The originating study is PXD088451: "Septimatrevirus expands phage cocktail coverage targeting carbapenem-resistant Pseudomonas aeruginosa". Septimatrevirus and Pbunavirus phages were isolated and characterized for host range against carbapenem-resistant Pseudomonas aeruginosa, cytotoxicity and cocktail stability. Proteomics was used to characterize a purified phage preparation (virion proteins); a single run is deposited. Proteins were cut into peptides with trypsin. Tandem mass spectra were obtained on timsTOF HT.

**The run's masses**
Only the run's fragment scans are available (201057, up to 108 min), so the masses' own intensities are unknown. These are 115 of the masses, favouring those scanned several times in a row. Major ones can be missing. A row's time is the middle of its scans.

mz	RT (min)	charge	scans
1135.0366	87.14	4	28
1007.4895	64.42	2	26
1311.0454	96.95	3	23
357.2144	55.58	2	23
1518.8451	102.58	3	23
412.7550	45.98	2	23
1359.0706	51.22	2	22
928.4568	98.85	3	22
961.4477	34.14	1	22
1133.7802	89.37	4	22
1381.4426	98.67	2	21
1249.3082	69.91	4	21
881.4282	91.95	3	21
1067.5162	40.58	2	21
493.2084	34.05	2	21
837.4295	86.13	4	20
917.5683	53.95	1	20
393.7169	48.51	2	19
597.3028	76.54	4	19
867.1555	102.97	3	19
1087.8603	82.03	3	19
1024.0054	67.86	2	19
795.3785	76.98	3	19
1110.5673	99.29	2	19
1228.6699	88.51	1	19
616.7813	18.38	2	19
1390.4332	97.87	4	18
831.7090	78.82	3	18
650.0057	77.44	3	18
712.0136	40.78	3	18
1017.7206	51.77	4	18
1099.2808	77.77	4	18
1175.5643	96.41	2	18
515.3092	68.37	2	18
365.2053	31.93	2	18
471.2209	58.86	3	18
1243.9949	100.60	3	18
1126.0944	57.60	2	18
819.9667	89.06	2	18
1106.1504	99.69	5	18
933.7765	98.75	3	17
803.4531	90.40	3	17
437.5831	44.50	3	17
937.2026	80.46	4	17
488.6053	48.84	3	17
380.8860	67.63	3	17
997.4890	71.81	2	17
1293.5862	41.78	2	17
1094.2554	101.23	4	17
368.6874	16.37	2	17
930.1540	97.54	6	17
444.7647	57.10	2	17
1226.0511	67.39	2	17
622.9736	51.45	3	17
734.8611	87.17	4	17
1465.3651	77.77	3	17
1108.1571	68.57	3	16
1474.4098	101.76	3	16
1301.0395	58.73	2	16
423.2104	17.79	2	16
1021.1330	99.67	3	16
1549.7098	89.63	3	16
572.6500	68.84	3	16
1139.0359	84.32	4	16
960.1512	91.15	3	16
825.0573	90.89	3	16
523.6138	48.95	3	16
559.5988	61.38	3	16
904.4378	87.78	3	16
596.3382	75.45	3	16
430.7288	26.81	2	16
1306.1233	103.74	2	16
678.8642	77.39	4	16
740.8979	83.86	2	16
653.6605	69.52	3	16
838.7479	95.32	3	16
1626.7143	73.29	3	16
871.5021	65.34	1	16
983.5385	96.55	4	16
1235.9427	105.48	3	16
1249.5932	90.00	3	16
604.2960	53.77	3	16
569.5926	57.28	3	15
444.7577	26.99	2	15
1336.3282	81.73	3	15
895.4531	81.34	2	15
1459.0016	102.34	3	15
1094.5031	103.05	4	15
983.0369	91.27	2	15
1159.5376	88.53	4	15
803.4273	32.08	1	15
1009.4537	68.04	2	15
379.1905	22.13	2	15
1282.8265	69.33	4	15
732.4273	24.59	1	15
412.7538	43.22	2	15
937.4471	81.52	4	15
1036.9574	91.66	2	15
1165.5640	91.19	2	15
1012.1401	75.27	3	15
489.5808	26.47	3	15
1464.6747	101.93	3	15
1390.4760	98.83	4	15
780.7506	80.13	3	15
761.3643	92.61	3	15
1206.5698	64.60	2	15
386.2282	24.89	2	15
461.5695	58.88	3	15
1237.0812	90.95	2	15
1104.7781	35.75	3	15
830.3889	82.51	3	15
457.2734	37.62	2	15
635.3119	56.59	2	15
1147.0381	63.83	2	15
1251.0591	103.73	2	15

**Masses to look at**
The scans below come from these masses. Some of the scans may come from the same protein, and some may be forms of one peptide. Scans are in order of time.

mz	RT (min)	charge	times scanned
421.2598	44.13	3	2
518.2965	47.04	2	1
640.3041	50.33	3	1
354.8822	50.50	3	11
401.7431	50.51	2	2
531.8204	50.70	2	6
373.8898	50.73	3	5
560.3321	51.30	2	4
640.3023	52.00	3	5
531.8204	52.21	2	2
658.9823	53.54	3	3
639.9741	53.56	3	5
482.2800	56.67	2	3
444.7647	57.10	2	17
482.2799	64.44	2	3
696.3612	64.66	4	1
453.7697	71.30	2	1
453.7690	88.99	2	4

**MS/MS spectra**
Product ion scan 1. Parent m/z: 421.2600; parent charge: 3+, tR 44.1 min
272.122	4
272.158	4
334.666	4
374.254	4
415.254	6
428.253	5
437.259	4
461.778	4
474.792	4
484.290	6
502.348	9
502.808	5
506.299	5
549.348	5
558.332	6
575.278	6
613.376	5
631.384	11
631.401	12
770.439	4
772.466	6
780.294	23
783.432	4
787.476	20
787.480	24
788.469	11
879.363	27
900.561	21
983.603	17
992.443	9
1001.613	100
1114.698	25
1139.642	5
Interpretation: FITLGVEKRAK
Est. probability: 99%
Protein: Capsid and scaffold protein (A0A6M4B771, Pseudomonas phage Epa15)
Annotated peaks: {"y3+": 374.254, "precursor-H2O+++": 415.254, "y4+": 502.348, "b10++": 558.332, "b6-H2O+": 613.376, "b6+": 631.384, "y7+": 787.480, "y8+": 900.561, "y9-H2O+": 983.603, "y9+": 1001.613, "y10+": 1114.698}

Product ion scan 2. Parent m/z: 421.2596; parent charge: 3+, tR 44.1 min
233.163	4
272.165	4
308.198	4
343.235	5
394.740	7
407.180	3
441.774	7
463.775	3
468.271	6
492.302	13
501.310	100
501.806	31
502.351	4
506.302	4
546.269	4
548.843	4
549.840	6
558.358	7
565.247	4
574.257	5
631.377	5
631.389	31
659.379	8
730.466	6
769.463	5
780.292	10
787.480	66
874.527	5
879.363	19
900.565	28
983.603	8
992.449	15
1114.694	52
The same precursor as scan 1 and at about the same time. The peaks in common include that scan's b6+, y4+, y7+, y8+ and y10+.
Interpretation: FITLGVEKRAK
Est. probability: 99%
Protein: Capsid and scaffold protein (A0A6M4B771, Pseudomonas phage Epa15)
Annotated peaks: {"a2+": 233.163, "y8-H2O++": 441.774, "y9-H2O++": 492.302, "y9++": 501.310, "y4+": 502.351, "y10-H2O++": 548.843, "b6+": 631.377, "y5+": 631.389, "y6+": 730.466, "y7-H2O+": 769.463, "y7+": 787.480, "y8+": 900.565, "y9-H2O+": 983.603, "y10+": 1114.694}

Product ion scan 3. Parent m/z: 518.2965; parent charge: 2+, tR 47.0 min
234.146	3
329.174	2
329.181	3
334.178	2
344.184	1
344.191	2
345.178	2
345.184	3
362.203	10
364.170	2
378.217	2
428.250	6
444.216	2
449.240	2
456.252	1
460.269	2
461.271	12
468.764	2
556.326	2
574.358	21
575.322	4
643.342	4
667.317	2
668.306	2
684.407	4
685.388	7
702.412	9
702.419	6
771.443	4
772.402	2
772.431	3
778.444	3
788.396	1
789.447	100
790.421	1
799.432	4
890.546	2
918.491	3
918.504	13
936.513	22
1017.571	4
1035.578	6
Interpretation: VFSQLVQSK
Est. probability: 99%
Protein: Capsid and scaffold protein (A0A6M4B771, Pseudomonas phage Epa15)
Annotated peaks: {"y2+": 234.146, "internal SQL": 329.181, "b3+": 334.178, "y3-H2O+": 344.191, "y3-NH3+": 345.178, "y3+": 362.203, "internal SQLV": 428.250, "b4-H2O+": 444.216, "y4+": 461.271, "y8++": 468.764, "y5+": 574.358, "b5+": 575.322, "y6-H2O+": 684.407, "y6-NH3+": 685.388, "y6+": 702.412, "y7-H2O+": 771.443, "y7-NH3+": 772.431, "y7+": 789.447, "y8-H2O+": 918.504, "y8+": 936.513}

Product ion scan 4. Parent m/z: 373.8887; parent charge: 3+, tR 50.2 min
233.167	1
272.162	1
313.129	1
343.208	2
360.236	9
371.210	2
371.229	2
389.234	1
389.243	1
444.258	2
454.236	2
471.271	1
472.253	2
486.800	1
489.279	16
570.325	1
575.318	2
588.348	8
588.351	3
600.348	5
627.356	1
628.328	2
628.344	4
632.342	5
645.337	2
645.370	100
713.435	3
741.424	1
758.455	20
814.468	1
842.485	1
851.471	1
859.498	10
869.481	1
Compared with scan 2, this peptide measures about 142.11 Da lighter. Moved by the same mass: scan 2's y4+ to 360.236 (y2+ here), y5+ to 489.279 (y3+ here), y6+ to 588.348 (y4+ here), y7+ to 645.370 (y5+ here), y8+ to 758.455 (y6+ here).
Interpretation: FITLGVEK[+57.0215]R
Est. probability: 75%
Protein: Capsid and scaffold protein (A0A6M4B771, Pseudomonas phage Epa15), if the peptide is right
Annotated peaks: {"a2+": 233.167, "internal TLG": 272.162, "y2-NH3+": 343.208, "y2+": 360.236, "internal TLGV": 371.229, "y3-H2O+": 471.271, "y3-NH3+": 472.253, "y8++": 486.800, "y3+": 489.279, "y4+": 588.348, "y5-H2O+": 627.356, "y5-NH3+": 628.344, "y5+": 645.370, "y6-NH3+": 741.424, "y6+": 758.455, "y7+": 859.498}

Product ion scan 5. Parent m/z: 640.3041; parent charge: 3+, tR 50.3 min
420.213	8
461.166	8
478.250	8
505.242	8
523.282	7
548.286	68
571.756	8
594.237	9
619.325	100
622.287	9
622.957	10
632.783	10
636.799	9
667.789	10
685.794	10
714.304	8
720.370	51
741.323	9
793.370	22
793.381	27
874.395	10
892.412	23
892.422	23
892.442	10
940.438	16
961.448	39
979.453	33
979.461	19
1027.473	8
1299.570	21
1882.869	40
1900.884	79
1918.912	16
Interpretation: AKSYVEDFSN[+0.9840]GTAGALC[+57.0215]K
Est. probability: 90%
Protein: Capsid and scaffold protein (A0A6M4B771, Pseudomonas phage Epa15)
Annotated peaks: {"b9-H2O++": 505.242, "y5+": 548.286, "b10++": 571.756, "y6+": 619.325, "y13++": 685.794, "y7+": 720.370, "b15-H2O++": 741.323, "b7+": 793.370, "y9-H2O+": 874.395, "y9+": 892.422, "b8+": 940.438, "y10-H2O+": 961.448, "y10+": 979.453, "b9+": 1027.473}

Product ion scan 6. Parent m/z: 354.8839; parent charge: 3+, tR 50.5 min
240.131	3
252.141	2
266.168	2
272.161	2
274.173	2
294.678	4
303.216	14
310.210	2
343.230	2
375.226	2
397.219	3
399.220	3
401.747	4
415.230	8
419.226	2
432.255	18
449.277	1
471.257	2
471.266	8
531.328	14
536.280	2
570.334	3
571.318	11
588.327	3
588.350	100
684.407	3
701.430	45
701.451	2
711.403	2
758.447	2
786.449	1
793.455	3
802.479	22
Against scan 2, this peptide measures about 199.13 Da lighter. Moved by the same mass: that scan's y4+ to 303.216 (y2+ here), y5+ to 432.255 (y3+ here), y6+ to 531.328 (y4+ here), y7+ to 588.350 (y5+ here), y8+ to 701.430 (y6+ here).
Interpretation: FITLGVEKR
Est. probability: 99%
Protein: Capsid and scaffold protein (A0A6M4B771, Pseudomonas phage Epa15)
Annotated peaks: {"y4++": 266.168, "internal TLG": 272.161, "y5++": 294.678, "y2+": 303.216, "y7++": 401.747, "y3-NH3+": 415.230, "y3+": 432.255, "y8-H2O++": 449.277, "y4+": 531.328, "y5-H2O+": 570.334, "y5-NH3+": 571.318, "y5+": 588.350, "y6-NH3+": 684.407, "y6+": 701.430, "y7+": 802.479}

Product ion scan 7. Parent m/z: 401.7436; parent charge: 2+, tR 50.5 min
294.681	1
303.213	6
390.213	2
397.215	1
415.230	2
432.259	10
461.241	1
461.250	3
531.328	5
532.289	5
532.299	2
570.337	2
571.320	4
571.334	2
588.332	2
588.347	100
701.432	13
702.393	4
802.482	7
Against scan 6, the neutral mass is about 260.16 Da lighter. The peaks in common include that scan's y2+, y3+, y4+, y5+, y5++ and y6+.
Interpretation: TLGVEKR
Est. probability: 99%
Protein: Capsid and scaffold protein (A0A6M4B771, Pseudomonas phage Epa15)
Annotated peaks: {"y5++": 294.681, "y2+": 303.213, "y3-NH3+": 415.230, "y3+": 432.259, "y4+": 531.328, "y5-H2O+": 570.337, "y5-NH3+": 571.320, "y5+": 588.347, "y6+": 701.432, "precursor+": 802.482}

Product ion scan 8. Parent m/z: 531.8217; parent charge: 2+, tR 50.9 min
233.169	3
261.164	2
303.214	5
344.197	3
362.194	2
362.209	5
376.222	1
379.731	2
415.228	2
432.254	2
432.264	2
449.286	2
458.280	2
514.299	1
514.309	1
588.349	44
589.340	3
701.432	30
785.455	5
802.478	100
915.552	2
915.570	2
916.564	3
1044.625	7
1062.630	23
Same neutral mass as scan 6, in a different charge state and at about the same time. Recurring here: that scan's y2+, y3+, y5+, y6+ and y7+.
Interpretation: FITLGVEKR
Est. probability: 99%
Protein: Capsid and scaffold protein (A0A6M4B771, Pseudomonas phage Epa15)
Annotated peaks: {"a2+": 233.169, "b2+": 261.164, "y2+": 303.214, "b3-H2O+": 344.197, "b3+": 362.209, "y3-NH3+": 415.228, "y3+": 432.254, "y8-H2O++": 449.286, "y8++": 458.280, "b5-H2O+": 514.299, "y5+": 588.349, "y6+": 701.432, "y7-NH3+": 785.455, "y7+": 802.478, "y8+": 915.570, "precursor+": 1062.630}

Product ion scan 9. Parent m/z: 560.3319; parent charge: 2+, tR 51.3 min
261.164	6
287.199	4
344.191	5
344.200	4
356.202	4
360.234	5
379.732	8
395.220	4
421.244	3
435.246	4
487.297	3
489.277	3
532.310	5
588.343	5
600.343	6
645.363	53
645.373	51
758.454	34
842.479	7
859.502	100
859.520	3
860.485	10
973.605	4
Relative to scan 6, this peptide measures about 57.02 Da heavier. Moved by the same mass: that scan's y2+ to 360.234, y3+ to 489.277, y4+ to 588.343, y5+ to 645.363, y6+ to 758.454.
Interpretation: FITLGVEK[+57.0215]R
Est. probability: 75%
Protein: Capsid and scaffold protein (A0A6M4B771, Pseudomonas phage Epa15), if the peptide is right
Annotated peaks: {"b2+": 261.164, "b3-H2O+": 344.200, "y2+": 360.234, "y6++": 379.732, "y7-H2O++": 421.244, "y3+": 489.277, "b5+": 532.310, "y4+": 588.343, "y5+": 645.363, "y6+": 758.454, "y7-NH3+": 842.479, "y7+": 859.502}

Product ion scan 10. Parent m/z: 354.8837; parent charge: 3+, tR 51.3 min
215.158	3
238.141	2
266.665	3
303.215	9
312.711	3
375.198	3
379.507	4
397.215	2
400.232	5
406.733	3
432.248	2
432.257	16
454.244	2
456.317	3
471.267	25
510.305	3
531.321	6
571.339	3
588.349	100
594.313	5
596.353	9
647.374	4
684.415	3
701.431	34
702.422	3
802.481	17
Same neutral mass as scan 8, at another charge and at about the same time. Recurring here: scan 8's y2+, y3+, y5+, y6+ and y7+.
Interpretation: FITLGVEKR
Est. probability: 99%
Protein: Capsid and scaffold protein (A0A6M4B771, Pseudomonas phage Epa15)
Annotated peaks: {"y2+": 303.215, "y3+": 432.257, "y4+": 531.321, "y5+": 588.349, "y6+": 701.431, "y7+": 802.481}

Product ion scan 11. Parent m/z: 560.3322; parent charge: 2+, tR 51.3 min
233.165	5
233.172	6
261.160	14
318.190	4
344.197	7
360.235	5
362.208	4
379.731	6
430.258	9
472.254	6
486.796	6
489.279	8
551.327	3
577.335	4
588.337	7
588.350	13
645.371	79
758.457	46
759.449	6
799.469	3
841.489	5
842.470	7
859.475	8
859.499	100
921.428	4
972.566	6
Against scan 6, this peptide measures about 57.02 Da heavier. Moved by the same mass: that scan's y2+ to 360.235, y3+ to 489.279, y4+ to 588.350, y5+ to 645.371, y6+ to 758.457.
Interpretation: FITLGVEK[+57.0215]R
Est. probability: 75%
Protein: Capsid and scaffold protein (A0A6M4B771, Pseudomonas phage Epa15), if the peptide is right
Annotated peaks: {"a2+": 233.165, "b2+": 261.160, "b3-H2O+": 344.197, "y2+": 360.235, "b3+": 362.208, "y6++": 379.731, "y7++": 430.258, "y3-NH3+": 472.254, "y8++": 486.796, "y3+": 489.279, "precursor-H2O++": 551.327, "y4+": 588.350, "y5+": 645.371, "y6+": 758.457, "y7-H2O+": 841.489, "y7-NH3+": 842.470, "y7+": 859.499}

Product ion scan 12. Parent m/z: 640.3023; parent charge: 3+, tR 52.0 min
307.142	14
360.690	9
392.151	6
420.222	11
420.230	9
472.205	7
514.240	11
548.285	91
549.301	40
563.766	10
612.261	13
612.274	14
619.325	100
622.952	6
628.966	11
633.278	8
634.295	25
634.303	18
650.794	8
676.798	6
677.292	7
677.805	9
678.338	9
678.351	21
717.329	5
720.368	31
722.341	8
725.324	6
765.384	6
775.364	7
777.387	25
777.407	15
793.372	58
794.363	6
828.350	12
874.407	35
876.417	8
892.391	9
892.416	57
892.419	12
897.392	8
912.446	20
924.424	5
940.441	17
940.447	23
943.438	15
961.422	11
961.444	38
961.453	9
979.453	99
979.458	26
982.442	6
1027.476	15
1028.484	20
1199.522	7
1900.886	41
Same precursor as scan 5, but 2 min later. Shared peaks include scan 5's b7+, b8+, b9+, y5+, y6+, y7+, y9+ and y10+.
Interpretation: AKSYVEDFSN[+0.9840]GTAGALC[+57.0215]K
Est. probability: 99%
Protein: Capsid and scaffold protein (A0A6M4B771, Pseudomonas phage Epa15)
Annotated peaks: {"y2+": 307.142, "y7++": 360.690, "y3+": 420.230, "b9++": 514.240, "y5+": 548.285, "b5+": 549.301, "y11++": 563.766, "y12-H2O++": 612.274, "y6+": 619.325, "precursor-H2O+++": 634.295, "b12++": 650.794, "y13-H2O++": 676.798, "b13-H2O++": 677.292, "b13-NH3++": 677.805, "b6+": 678.351, "y7+": 720.368, "b7-H2O+": 775.364, "y8+": 777.387, "b7+": 793.372, "y9-H2O+": 874.407, "y9+": 892.419, "a8+": 912.446, "y17++": 924.424, "b8+": 940.441, "y10-H2O+": 961.444, "y10+": 979.453, "b9+": 1027.476, "b11+": 1199.522}

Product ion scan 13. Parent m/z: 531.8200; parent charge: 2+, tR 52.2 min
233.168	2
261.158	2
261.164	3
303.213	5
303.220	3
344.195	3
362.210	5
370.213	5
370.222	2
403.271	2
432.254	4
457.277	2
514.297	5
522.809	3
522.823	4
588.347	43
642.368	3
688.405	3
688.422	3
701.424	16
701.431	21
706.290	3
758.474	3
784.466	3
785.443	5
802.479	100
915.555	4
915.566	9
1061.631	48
Same precursor as scan 8. Recurring here: that scan's b2+, b3+, y2+, y3+, y5+, y6+, y7+ and y8+.
Interpretation: FITLGVEKR
Est. probability: 99%
Protein: Capsid and scaffold protein (A0A6M4B771, Pseudomonas phage Epa15)
Annotated peaks: {"a2+": 233.168, "b2+": 261.158, "y2+": 303.213, "b3-H2O+": 344.195, "b3+": 362.210, "y3+": 432.254, "b4-H2O+": 457.277, "b5-H2O+": 514.297, "precursor-H2O++": 522.809, "y5+": 588.347, "y6+": 701.431, "y7-H2O+": 784.466, "y7-NH3+": 785.443, "y7+": 802.479, "y8+": 915.566}

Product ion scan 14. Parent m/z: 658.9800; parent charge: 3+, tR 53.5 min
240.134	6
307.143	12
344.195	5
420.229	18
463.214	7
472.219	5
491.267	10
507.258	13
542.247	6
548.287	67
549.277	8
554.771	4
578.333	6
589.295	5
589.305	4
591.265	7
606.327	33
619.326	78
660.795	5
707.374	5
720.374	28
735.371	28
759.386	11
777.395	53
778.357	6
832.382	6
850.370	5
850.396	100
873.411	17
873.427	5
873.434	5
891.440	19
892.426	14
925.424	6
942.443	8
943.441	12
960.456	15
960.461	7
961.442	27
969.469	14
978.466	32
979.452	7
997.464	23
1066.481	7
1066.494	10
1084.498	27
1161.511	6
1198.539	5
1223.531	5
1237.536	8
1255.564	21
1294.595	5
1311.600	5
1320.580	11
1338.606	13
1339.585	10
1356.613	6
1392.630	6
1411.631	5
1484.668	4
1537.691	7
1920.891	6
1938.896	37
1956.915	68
Relative to scan 5, this peptide measures about 56.03 Da heavier. Recurring here: that scan's y5+, y6+ and y7+.
Interpretation: AK[+57.0215]SYVEDFSNGTAGALC[+57.0215]K
Est. probability: 65%
Other contenders: [+57.0215]-AKSYVEDFSNGTAGALC[+57.0215]K, 5%
Protein: Capsid and scaffold protein (A0A6M4B771, Pseudomonas phage Epa15), if the peptide is right
Annotated peaks under the best match: {"b2-NH3+": 240.134, "y2+": 307.143, "b3+": 344.195, "y3+": 420.229, "y4+": 491.267, "b4+": 507.258, "y5+": 548.287, "a5+": 578.333, "b5-NH3+": 589.295, "b10-NH3++": 591.265, "b5+": 606.327, "y6+": 619.326, "a6+": 707.374, "y7+": 720.374, "b6+": 735.371, "y8-H2O+": 759.386, "y8+": 777.395, "b15++": 778.357, "b7-H2O+": 832.382, "b7+": 850.396, "y9-H2O+": 873.427, "y9+": 891.440, "y17-H2O++": 943.441, "y10-H2O+": 960.456, "y10-NH3+": 961.442, "a8+": 969.469, "y10+": 978.466, "b8-H2O+": 979.452, "b8+": 997.464, "b9-H2O+": 1066.481, "b9+": 1084.498, "b10+": 1198.539, "y12-NH3+": 1223.531, "b11+": 1255.564, "b12-H2O+": 1338.606, "b12-NH3+": 1339.585, "b12+": 1356.613, "b14+": 1484.668, "b15-H2O+": 1537.691}

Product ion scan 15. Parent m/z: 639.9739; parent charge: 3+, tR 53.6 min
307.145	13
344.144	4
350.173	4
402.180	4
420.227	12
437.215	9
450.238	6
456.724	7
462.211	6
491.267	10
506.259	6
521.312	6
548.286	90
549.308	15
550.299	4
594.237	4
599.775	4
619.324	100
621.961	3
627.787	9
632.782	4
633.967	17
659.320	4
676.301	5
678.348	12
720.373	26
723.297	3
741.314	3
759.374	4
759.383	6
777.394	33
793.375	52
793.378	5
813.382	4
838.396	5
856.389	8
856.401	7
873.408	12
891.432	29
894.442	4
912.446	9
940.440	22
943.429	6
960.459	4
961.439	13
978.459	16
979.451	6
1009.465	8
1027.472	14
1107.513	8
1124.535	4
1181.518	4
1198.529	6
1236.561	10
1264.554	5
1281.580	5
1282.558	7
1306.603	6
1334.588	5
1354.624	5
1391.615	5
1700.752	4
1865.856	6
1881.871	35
Against scan 12, the neutral mass is about 0.99 Da lighter. The peaks in common include that scan's b8+, b9+, y2+, y3+, y5+, y6+, y7+ and y8+. Shifted by that mass: scan 12's b11+ to 1198.529, y9+ to 891.432, y10+ to 978.459.
Interpretation: AKSYVEDFSNGTAGALC[+57.0215]K
Est. probability: 99%
Protein: Capsid and scaffold protein (A0A6M4B771, Pseudomonas phage Epa15)
Annotated peaks: {"y2+": 307.145, "internal VED": 344.144, "internal SYV": 350.173, "internal GALC[+57.0215]": 402.180, "y3+": 420.227, "y9-H2O++": 437.215, "b4+": 450.238, "b8-NH3++": 462.211, "y4+": 491.267, "a5+": 521.312, "y5+": 548.286, "b5+": 549.308, "b11++": 599.775, "y6+": 619.324, "precursor-H2O+++": 633.967, "y13-H2O++": 676.301, "b6+": 678.348, "y7+": 720.373, "y8-H2O+": 759.383, "y8+": 777.394, "b7+": 793.375, "y9+": 891.432, "a8+": 912.446, "b8+": 940.440, "y10-H2O+": 960.459, "y10-NH3+": 961.439, "y10+": 978.459, "b9-H2O+": 1009.465, "b9+": 1027.472, "y11-H2O+": 1107.513, "b11-NH3+": 1181.518, "b11+": 1198.529, "b12-H2O+": 1281.580, "b12-NH3+": 1282.558, "y16-H2O+": 1700.752}

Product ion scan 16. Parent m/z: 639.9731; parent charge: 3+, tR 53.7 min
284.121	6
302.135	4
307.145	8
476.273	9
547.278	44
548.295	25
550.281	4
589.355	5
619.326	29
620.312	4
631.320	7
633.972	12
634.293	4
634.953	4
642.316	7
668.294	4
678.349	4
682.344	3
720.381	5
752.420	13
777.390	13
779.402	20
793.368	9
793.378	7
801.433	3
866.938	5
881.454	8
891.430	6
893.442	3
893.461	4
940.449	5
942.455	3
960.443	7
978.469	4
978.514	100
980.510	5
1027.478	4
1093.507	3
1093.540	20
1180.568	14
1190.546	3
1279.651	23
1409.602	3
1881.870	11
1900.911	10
Same precursor as scan 15 and at about the same time. Shared peaks include scan 15's b9+, y2+, y5+, y6+, y7+, y8+, y9+ and y10+.
Interpretation: AKSYVEDFSNGTAGALC[+57.0215]K
Est. probability: 99%
Protein: Capsid and scaffold protein (A0A6M4B771, Pseudomonas phage Epa15)
Annotated peaks: {"y2+": 307.145, "y5+": 548.295, "y6+": 619.326, "precursor-H2O+++": 633.972, "precursor-NH3+++": 634.293, "b6+": 678.349, "y7+": 720.381, "y8+": 777.390, "b7+": 793.368, "y9+": 891.430, "b8+": 940.449, "y10-H2O+": 960.443, "y10+": 978.469, "b9+": 1027.478}

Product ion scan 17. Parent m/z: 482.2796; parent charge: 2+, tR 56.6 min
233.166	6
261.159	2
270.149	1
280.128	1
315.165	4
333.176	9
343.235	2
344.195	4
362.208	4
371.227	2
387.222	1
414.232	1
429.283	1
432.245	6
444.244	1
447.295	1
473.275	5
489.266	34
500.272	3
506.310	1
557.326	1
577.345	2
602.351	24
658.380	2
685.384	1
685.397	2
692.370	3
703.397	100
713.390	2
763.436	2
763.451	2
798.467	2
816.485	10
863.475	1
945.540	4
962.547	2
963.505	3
Interpretation: FITLGVE[+57.0215]K
Est. probability: 40%
Other contenders: FITLGVEK[+57.0215], 35%
Protein: Capsid and scaffold protein (A0A6M4B771, Pseudomonas phage Epa15), if the peptide is right
Annotated peaks under the best match: {"a2+": 233.166, "b2+": 261.159, "y2-H2O+": 315.165, "y2+": 333.176, "b3-H2O+": 344.195, "b3+": 362.208, "internal TLGV": 371.227, "y3-H2O+": 414.232, "y3+": 432.245, "precursor-H2O++": 473.275, "y4+": 489.266, "y5+": 602.351, "y6-H2O+": 685.384, "y6+": 703.397, "y7-H2O+": 798.467, "y7+": 816.485}

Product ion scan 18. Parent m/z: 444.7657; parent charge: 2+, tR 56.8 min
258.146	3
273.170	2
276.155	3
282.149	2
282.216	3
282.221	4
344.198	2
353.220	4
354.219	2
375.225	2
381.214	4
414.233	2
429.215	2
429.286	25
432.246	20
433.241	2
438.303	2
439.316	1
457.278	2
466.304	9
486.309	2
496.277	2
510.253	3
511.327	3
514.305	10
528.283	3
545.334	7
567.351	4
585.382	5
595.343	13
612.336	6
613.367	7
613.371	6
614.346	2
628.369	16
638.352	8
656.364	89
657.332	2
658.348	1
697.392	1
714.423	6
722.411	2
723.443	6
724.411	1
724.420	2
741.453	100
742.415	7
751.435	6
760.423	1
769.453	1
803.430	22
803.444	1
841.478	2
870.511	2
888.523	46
Interpretation: FIT[-18.0106]LGVEK
Est. probability: 90%
Protein: Capsid and scaffold protein (A0A6M4B771, Pseudomonas phage Epa15)
Annotated peaks: {"y2-H2O+": 258.146, "y5++": 273.170, "y2+": 276.155, "b3+": 344.198, "internal T[-18.0106]LGV": 353.220, "y3+": 375.225, "y4-H2O+": 414.233, "a4+": 429.286, "y4+": 432.246, "b4+": 457.278, "a5+": 486.309, "b5+": 514.305, "y5+": 545.334, "a6+": 585.382, "b6+": 613.371, "y6+": 628.369, "a7+": 714.423, "y7-H2O+": 723.443, "b7-H2O+": 724.411, "y7-NH3+": 724.420, "y7+": 741.453, "b7+": 742.415, "precursor+": 888.523}

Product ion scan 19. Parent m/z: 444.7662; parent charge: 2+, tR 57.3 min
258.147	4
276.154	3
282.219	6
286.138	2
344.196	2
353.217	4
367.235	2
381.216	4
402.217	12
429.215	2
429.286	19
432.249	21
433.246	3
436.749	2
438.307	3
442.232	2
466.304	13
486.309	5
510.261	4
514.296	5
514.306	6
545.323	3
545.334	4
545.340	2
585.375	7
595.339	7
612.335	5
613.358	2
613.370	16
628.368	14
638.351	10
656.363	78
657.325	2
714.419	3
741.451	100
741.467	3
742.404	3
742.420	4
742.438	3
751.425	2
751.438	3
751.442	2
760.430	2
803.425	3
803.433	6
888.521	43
The same precursor as scan 18. Recurring here: that scan's b5+, b6+, b7+, y2+, y4+, y5+, y6+ and y7+.
Interpretation: FIT[-18.0106]LGVEK
Est. probability: 90%
Protein: Capsid and scaffold protein (A0A6M4B771, Pseudomonas phage Epa15)
Annotated peaks: {"y2-H2O+": 258.147, "y2+": 276.154, "internal GVE": 286.138, "b3+": 344.196, "internal T[-18.0106]LGV": 353.217, "internal IT[-18.0106]LG": 367.235, "y4+": 432.249, "a5+": 486.309, "b5+": 514.306, "y5+": 545.334, "a6+": 585.375, "b6+": 613.370, "y6+": 628.368, "a7+": 714.419, "y7+": 741.451, "b7+": 742.420, "precursor+": 888.521}

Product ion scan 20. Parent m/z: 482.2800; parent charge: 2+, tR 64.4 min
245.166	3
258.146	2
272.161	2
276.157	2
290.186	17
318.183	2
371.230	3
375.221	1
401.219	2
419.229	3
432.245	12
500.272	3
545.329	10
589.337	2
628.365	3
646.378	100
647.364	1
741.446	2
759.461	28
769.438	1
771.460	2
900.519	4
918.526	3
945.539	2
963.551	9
Relative to scan 19, the neutral mass is about 75.03 Da heavier. Shared peaks include scan 19's y2+, y4+ and y5+. Moved by the same mass: that scan's b3+ to 419.229, b5+ to 589.337.
Interpretation: [+57.0215]-FITLGVEK
Est. probability: 85%
Protein: Capsid and scaffold protein (A0A6M4B771, Pseudomonas phage Epa15)
Annotated peaks: {"y2-H2O+": 258.146, "internal TLG": 272.161, "y2+": 276.157, "a2+": 290.186, "b2+": 318.183, "y7-H2O++": 371.230, "y3+": 375.221, "b3-H2O+": 401.219, "b3+": 419.229, "y4+": 432.245, "y5+": 545.329, "b5+": 589.337, "y6-H2O+": 628.365, "y6+": 646.378, "y7-H2O+": 741.446, "y7+": 759.461, "precursor+": 963.551}

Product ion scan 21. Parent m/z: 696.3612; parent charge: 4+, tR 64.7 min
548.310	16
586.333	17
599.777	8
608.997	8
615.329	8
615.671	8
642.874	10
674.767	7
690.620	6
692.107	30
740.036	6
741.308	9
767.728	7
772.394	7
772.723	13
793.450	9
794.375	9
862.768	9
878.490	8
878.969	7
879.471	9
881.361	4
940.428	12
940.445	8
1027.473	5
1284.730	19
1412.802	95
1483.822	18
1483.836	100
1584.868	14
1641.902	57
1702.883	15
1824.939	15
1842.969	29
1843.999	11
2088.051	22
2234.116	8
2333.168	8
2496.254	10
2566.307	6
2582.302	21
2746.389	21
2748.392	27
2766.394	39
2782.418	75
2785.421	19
Against scan 15, the neutral mass is about 864.52 Da heavier. Shared peaks include that scan's b8+, b9+ and b11++. Shifted by that mass: scan 15's y3+ to 1284.730 (y10+ here), y5+ to 1412.802 (y12+ here), y6+ to 1483.836 (y13+ here), y7+ to 1584.868 (y14+ here), y8+ to 1641.902 (y15+ here).
Interpretation: AKSYVEDFSNGTAGALC[+57.0215]KRPWAVVR
Est. probability: 90%
Protein: Capsid and scaffold protein (A0A6M4B771, Pseudomonas phage Epa15)
Annotated peaks: {"y9++": 586.333, "b11++": 599.777, "y10++": 642.874, "precursor-NH3++++": 692.107, "y16++": 878.490, "b8+": 940.445, "b9+": 1027.473, "y10+": 1284.730, "y12+": 1412.802, "y13+": 1483.836, "y14+": 1584.868, "y15+": 1641.902, "y17-H2O+": 1824.939, "y17+": 1842.969, "y19-NH3+": 2088.051, "y20+": 2234.116, "y21+": 2333.168, "y22+": 2496.254, "precursor+": 2782.418}

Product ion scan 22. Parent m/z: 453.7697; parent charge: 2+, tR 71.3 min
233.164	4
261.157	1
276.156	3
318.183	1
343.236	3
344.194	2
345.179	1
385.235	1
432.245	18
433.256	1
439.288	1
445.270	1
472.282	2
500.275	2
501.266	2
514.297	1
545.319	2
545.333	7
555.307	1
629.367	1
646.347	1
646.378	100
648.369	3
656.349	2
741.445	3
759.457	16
Relative to scan 20, the neutral mass is about 57.02 Da lighter. The peaks in common include that scan's y2+, y4+, y5+, y6+ and y7+. Moved by the same mass: scan 20's b2+ to 261.157.
Interpretation: FITLGVEK
Est. probability: 99%
Protein: Capsid and scaffold protein (A0A6M4B771, Pseudomonas phage Epa15)
Annotated peaks: {"a2+": 233.164, "b2+": 261.157, "y2+": 276.156, "b3-H2O+": 344.194, "y4+": 432.245, "b5-H2O+": 514.297, "y5+": 545.333, "y6+": 646.378, "y7-H2O+": 741.445, "y7+": 759.457}

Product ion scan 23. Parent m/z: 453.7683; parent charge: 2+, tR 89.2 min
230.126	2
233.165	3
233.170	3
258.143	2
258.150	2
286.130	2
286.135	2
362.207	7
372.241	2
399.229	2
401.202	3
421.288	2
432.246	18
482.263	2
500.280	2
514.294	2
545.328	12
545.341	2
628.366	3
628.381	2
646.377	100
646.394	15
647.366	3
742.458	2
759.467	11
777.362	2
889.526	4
The same precursor as scan 22, but 18 min later. Shared peaks include scan 22's y4+, y5+, y6+ and y7+.
Interpretation: FITLGVEK
Est. probability: 99%
Protein: Capsid and scaffold protein (A0A6M4B771, Pseudomonas phage Epa15)
Annotated peaks: {"a2+": 233.165, "y2-H2O+": 258.143, "b3+": 362.207, "y4+": 432.246, "y5+": 545.328, "y6-H2O+": 628.366, "y6+": 646.377, "y7+": 759.467}

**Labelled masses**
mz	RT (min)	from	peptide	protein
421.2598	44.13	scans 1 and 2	FITLGVEKRAK	Capsid and scaffold protein (A0A6M4B771)
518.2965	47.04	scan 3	VFSQLVQSK	Capsid and scaffold protein (A0A6M4B771)
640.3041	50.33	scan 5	AKSYVEDFSN[+0.9840]GTAGALC[+57.0215]K	Capsid and scaffold protein (A0A6M4B771)
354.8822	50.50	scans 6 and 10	FITLGVEKR	Capsid and scaffold protein (A0A6M4B771)
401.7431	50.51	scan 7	TLGVEKR	Capsid and scaffold protein (A0A6M4B771)
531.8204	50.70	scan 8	FITLGVEKR	Capsid and scaffold protein (A0A6M4B771)
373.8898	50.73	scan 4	FITLGVEK[+57.0215]R (uncertain)	Capsid and scaffold protein (A0A6M4B771), if the peptide is right
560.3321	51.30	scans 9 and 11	FITLGVEK[+57.0215]R (uncertain)	Capsid and scaffold protein (A0A6M4B771), if the peptide is right
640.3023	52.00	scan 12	AKSYVEDFSN[+0.9840]GTAGALC[+57.0215]K	Capsid and scaffold protein (A0A6M4B771)
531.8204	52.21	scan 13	FITLGVEKR	Capsid and scaffold protein (A0A6M4B771)
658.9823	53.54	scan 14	AK[+57.0215]SYVEDFSNGTAGALC[+57.0215]K (uncertain)	Capsid and scaffold protein (A0A6M4B771), if the peptide is right
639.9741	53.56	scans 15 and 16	AKSYVEDFSNGTAGALC[+57.0215]K	Capsid and scaffold protein (A0A6M4B771)
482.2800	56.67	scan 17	FITLGVE[+57.0215]K (only a guess)	Capsid and scaffold protein (A0A6M4B771), if the peptide is right
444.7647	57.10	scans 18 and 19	FIT[-18.0106]LGVEK	Capsid and scaffold protein (A0A6M4B771)
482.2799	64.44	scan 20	[+57.0215]-FITLGVEK	Capsid and scaffold protein (A0A6M4B771)
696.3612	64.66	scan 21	AKSYVEDFSNGTAGALC[+57.0215]KRPWAVVR	Capsid and scaffold protein (A0A6M4B771)
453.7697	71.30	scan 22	FITLGVEK	Capsid and scaffold protein (A0A6M4B771)
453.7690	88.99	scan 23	FITLGVEK	Capsid and scaffold protein (A0A6M4B771)

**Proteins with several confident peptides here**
- Scans 1, 2, 3, 5, 6, 7, 8, 10, 12, 13, 15, 16, 18, 19, 20, 21, 22 and 23: 7 peptides of Capsid and scaffold protein (A0A6M4B771, Pseudomonas phage Epa15). These scans cover residues 336-378 of its 382 residues. Scans 4, 9, 11, 14 and 17 may belong here too.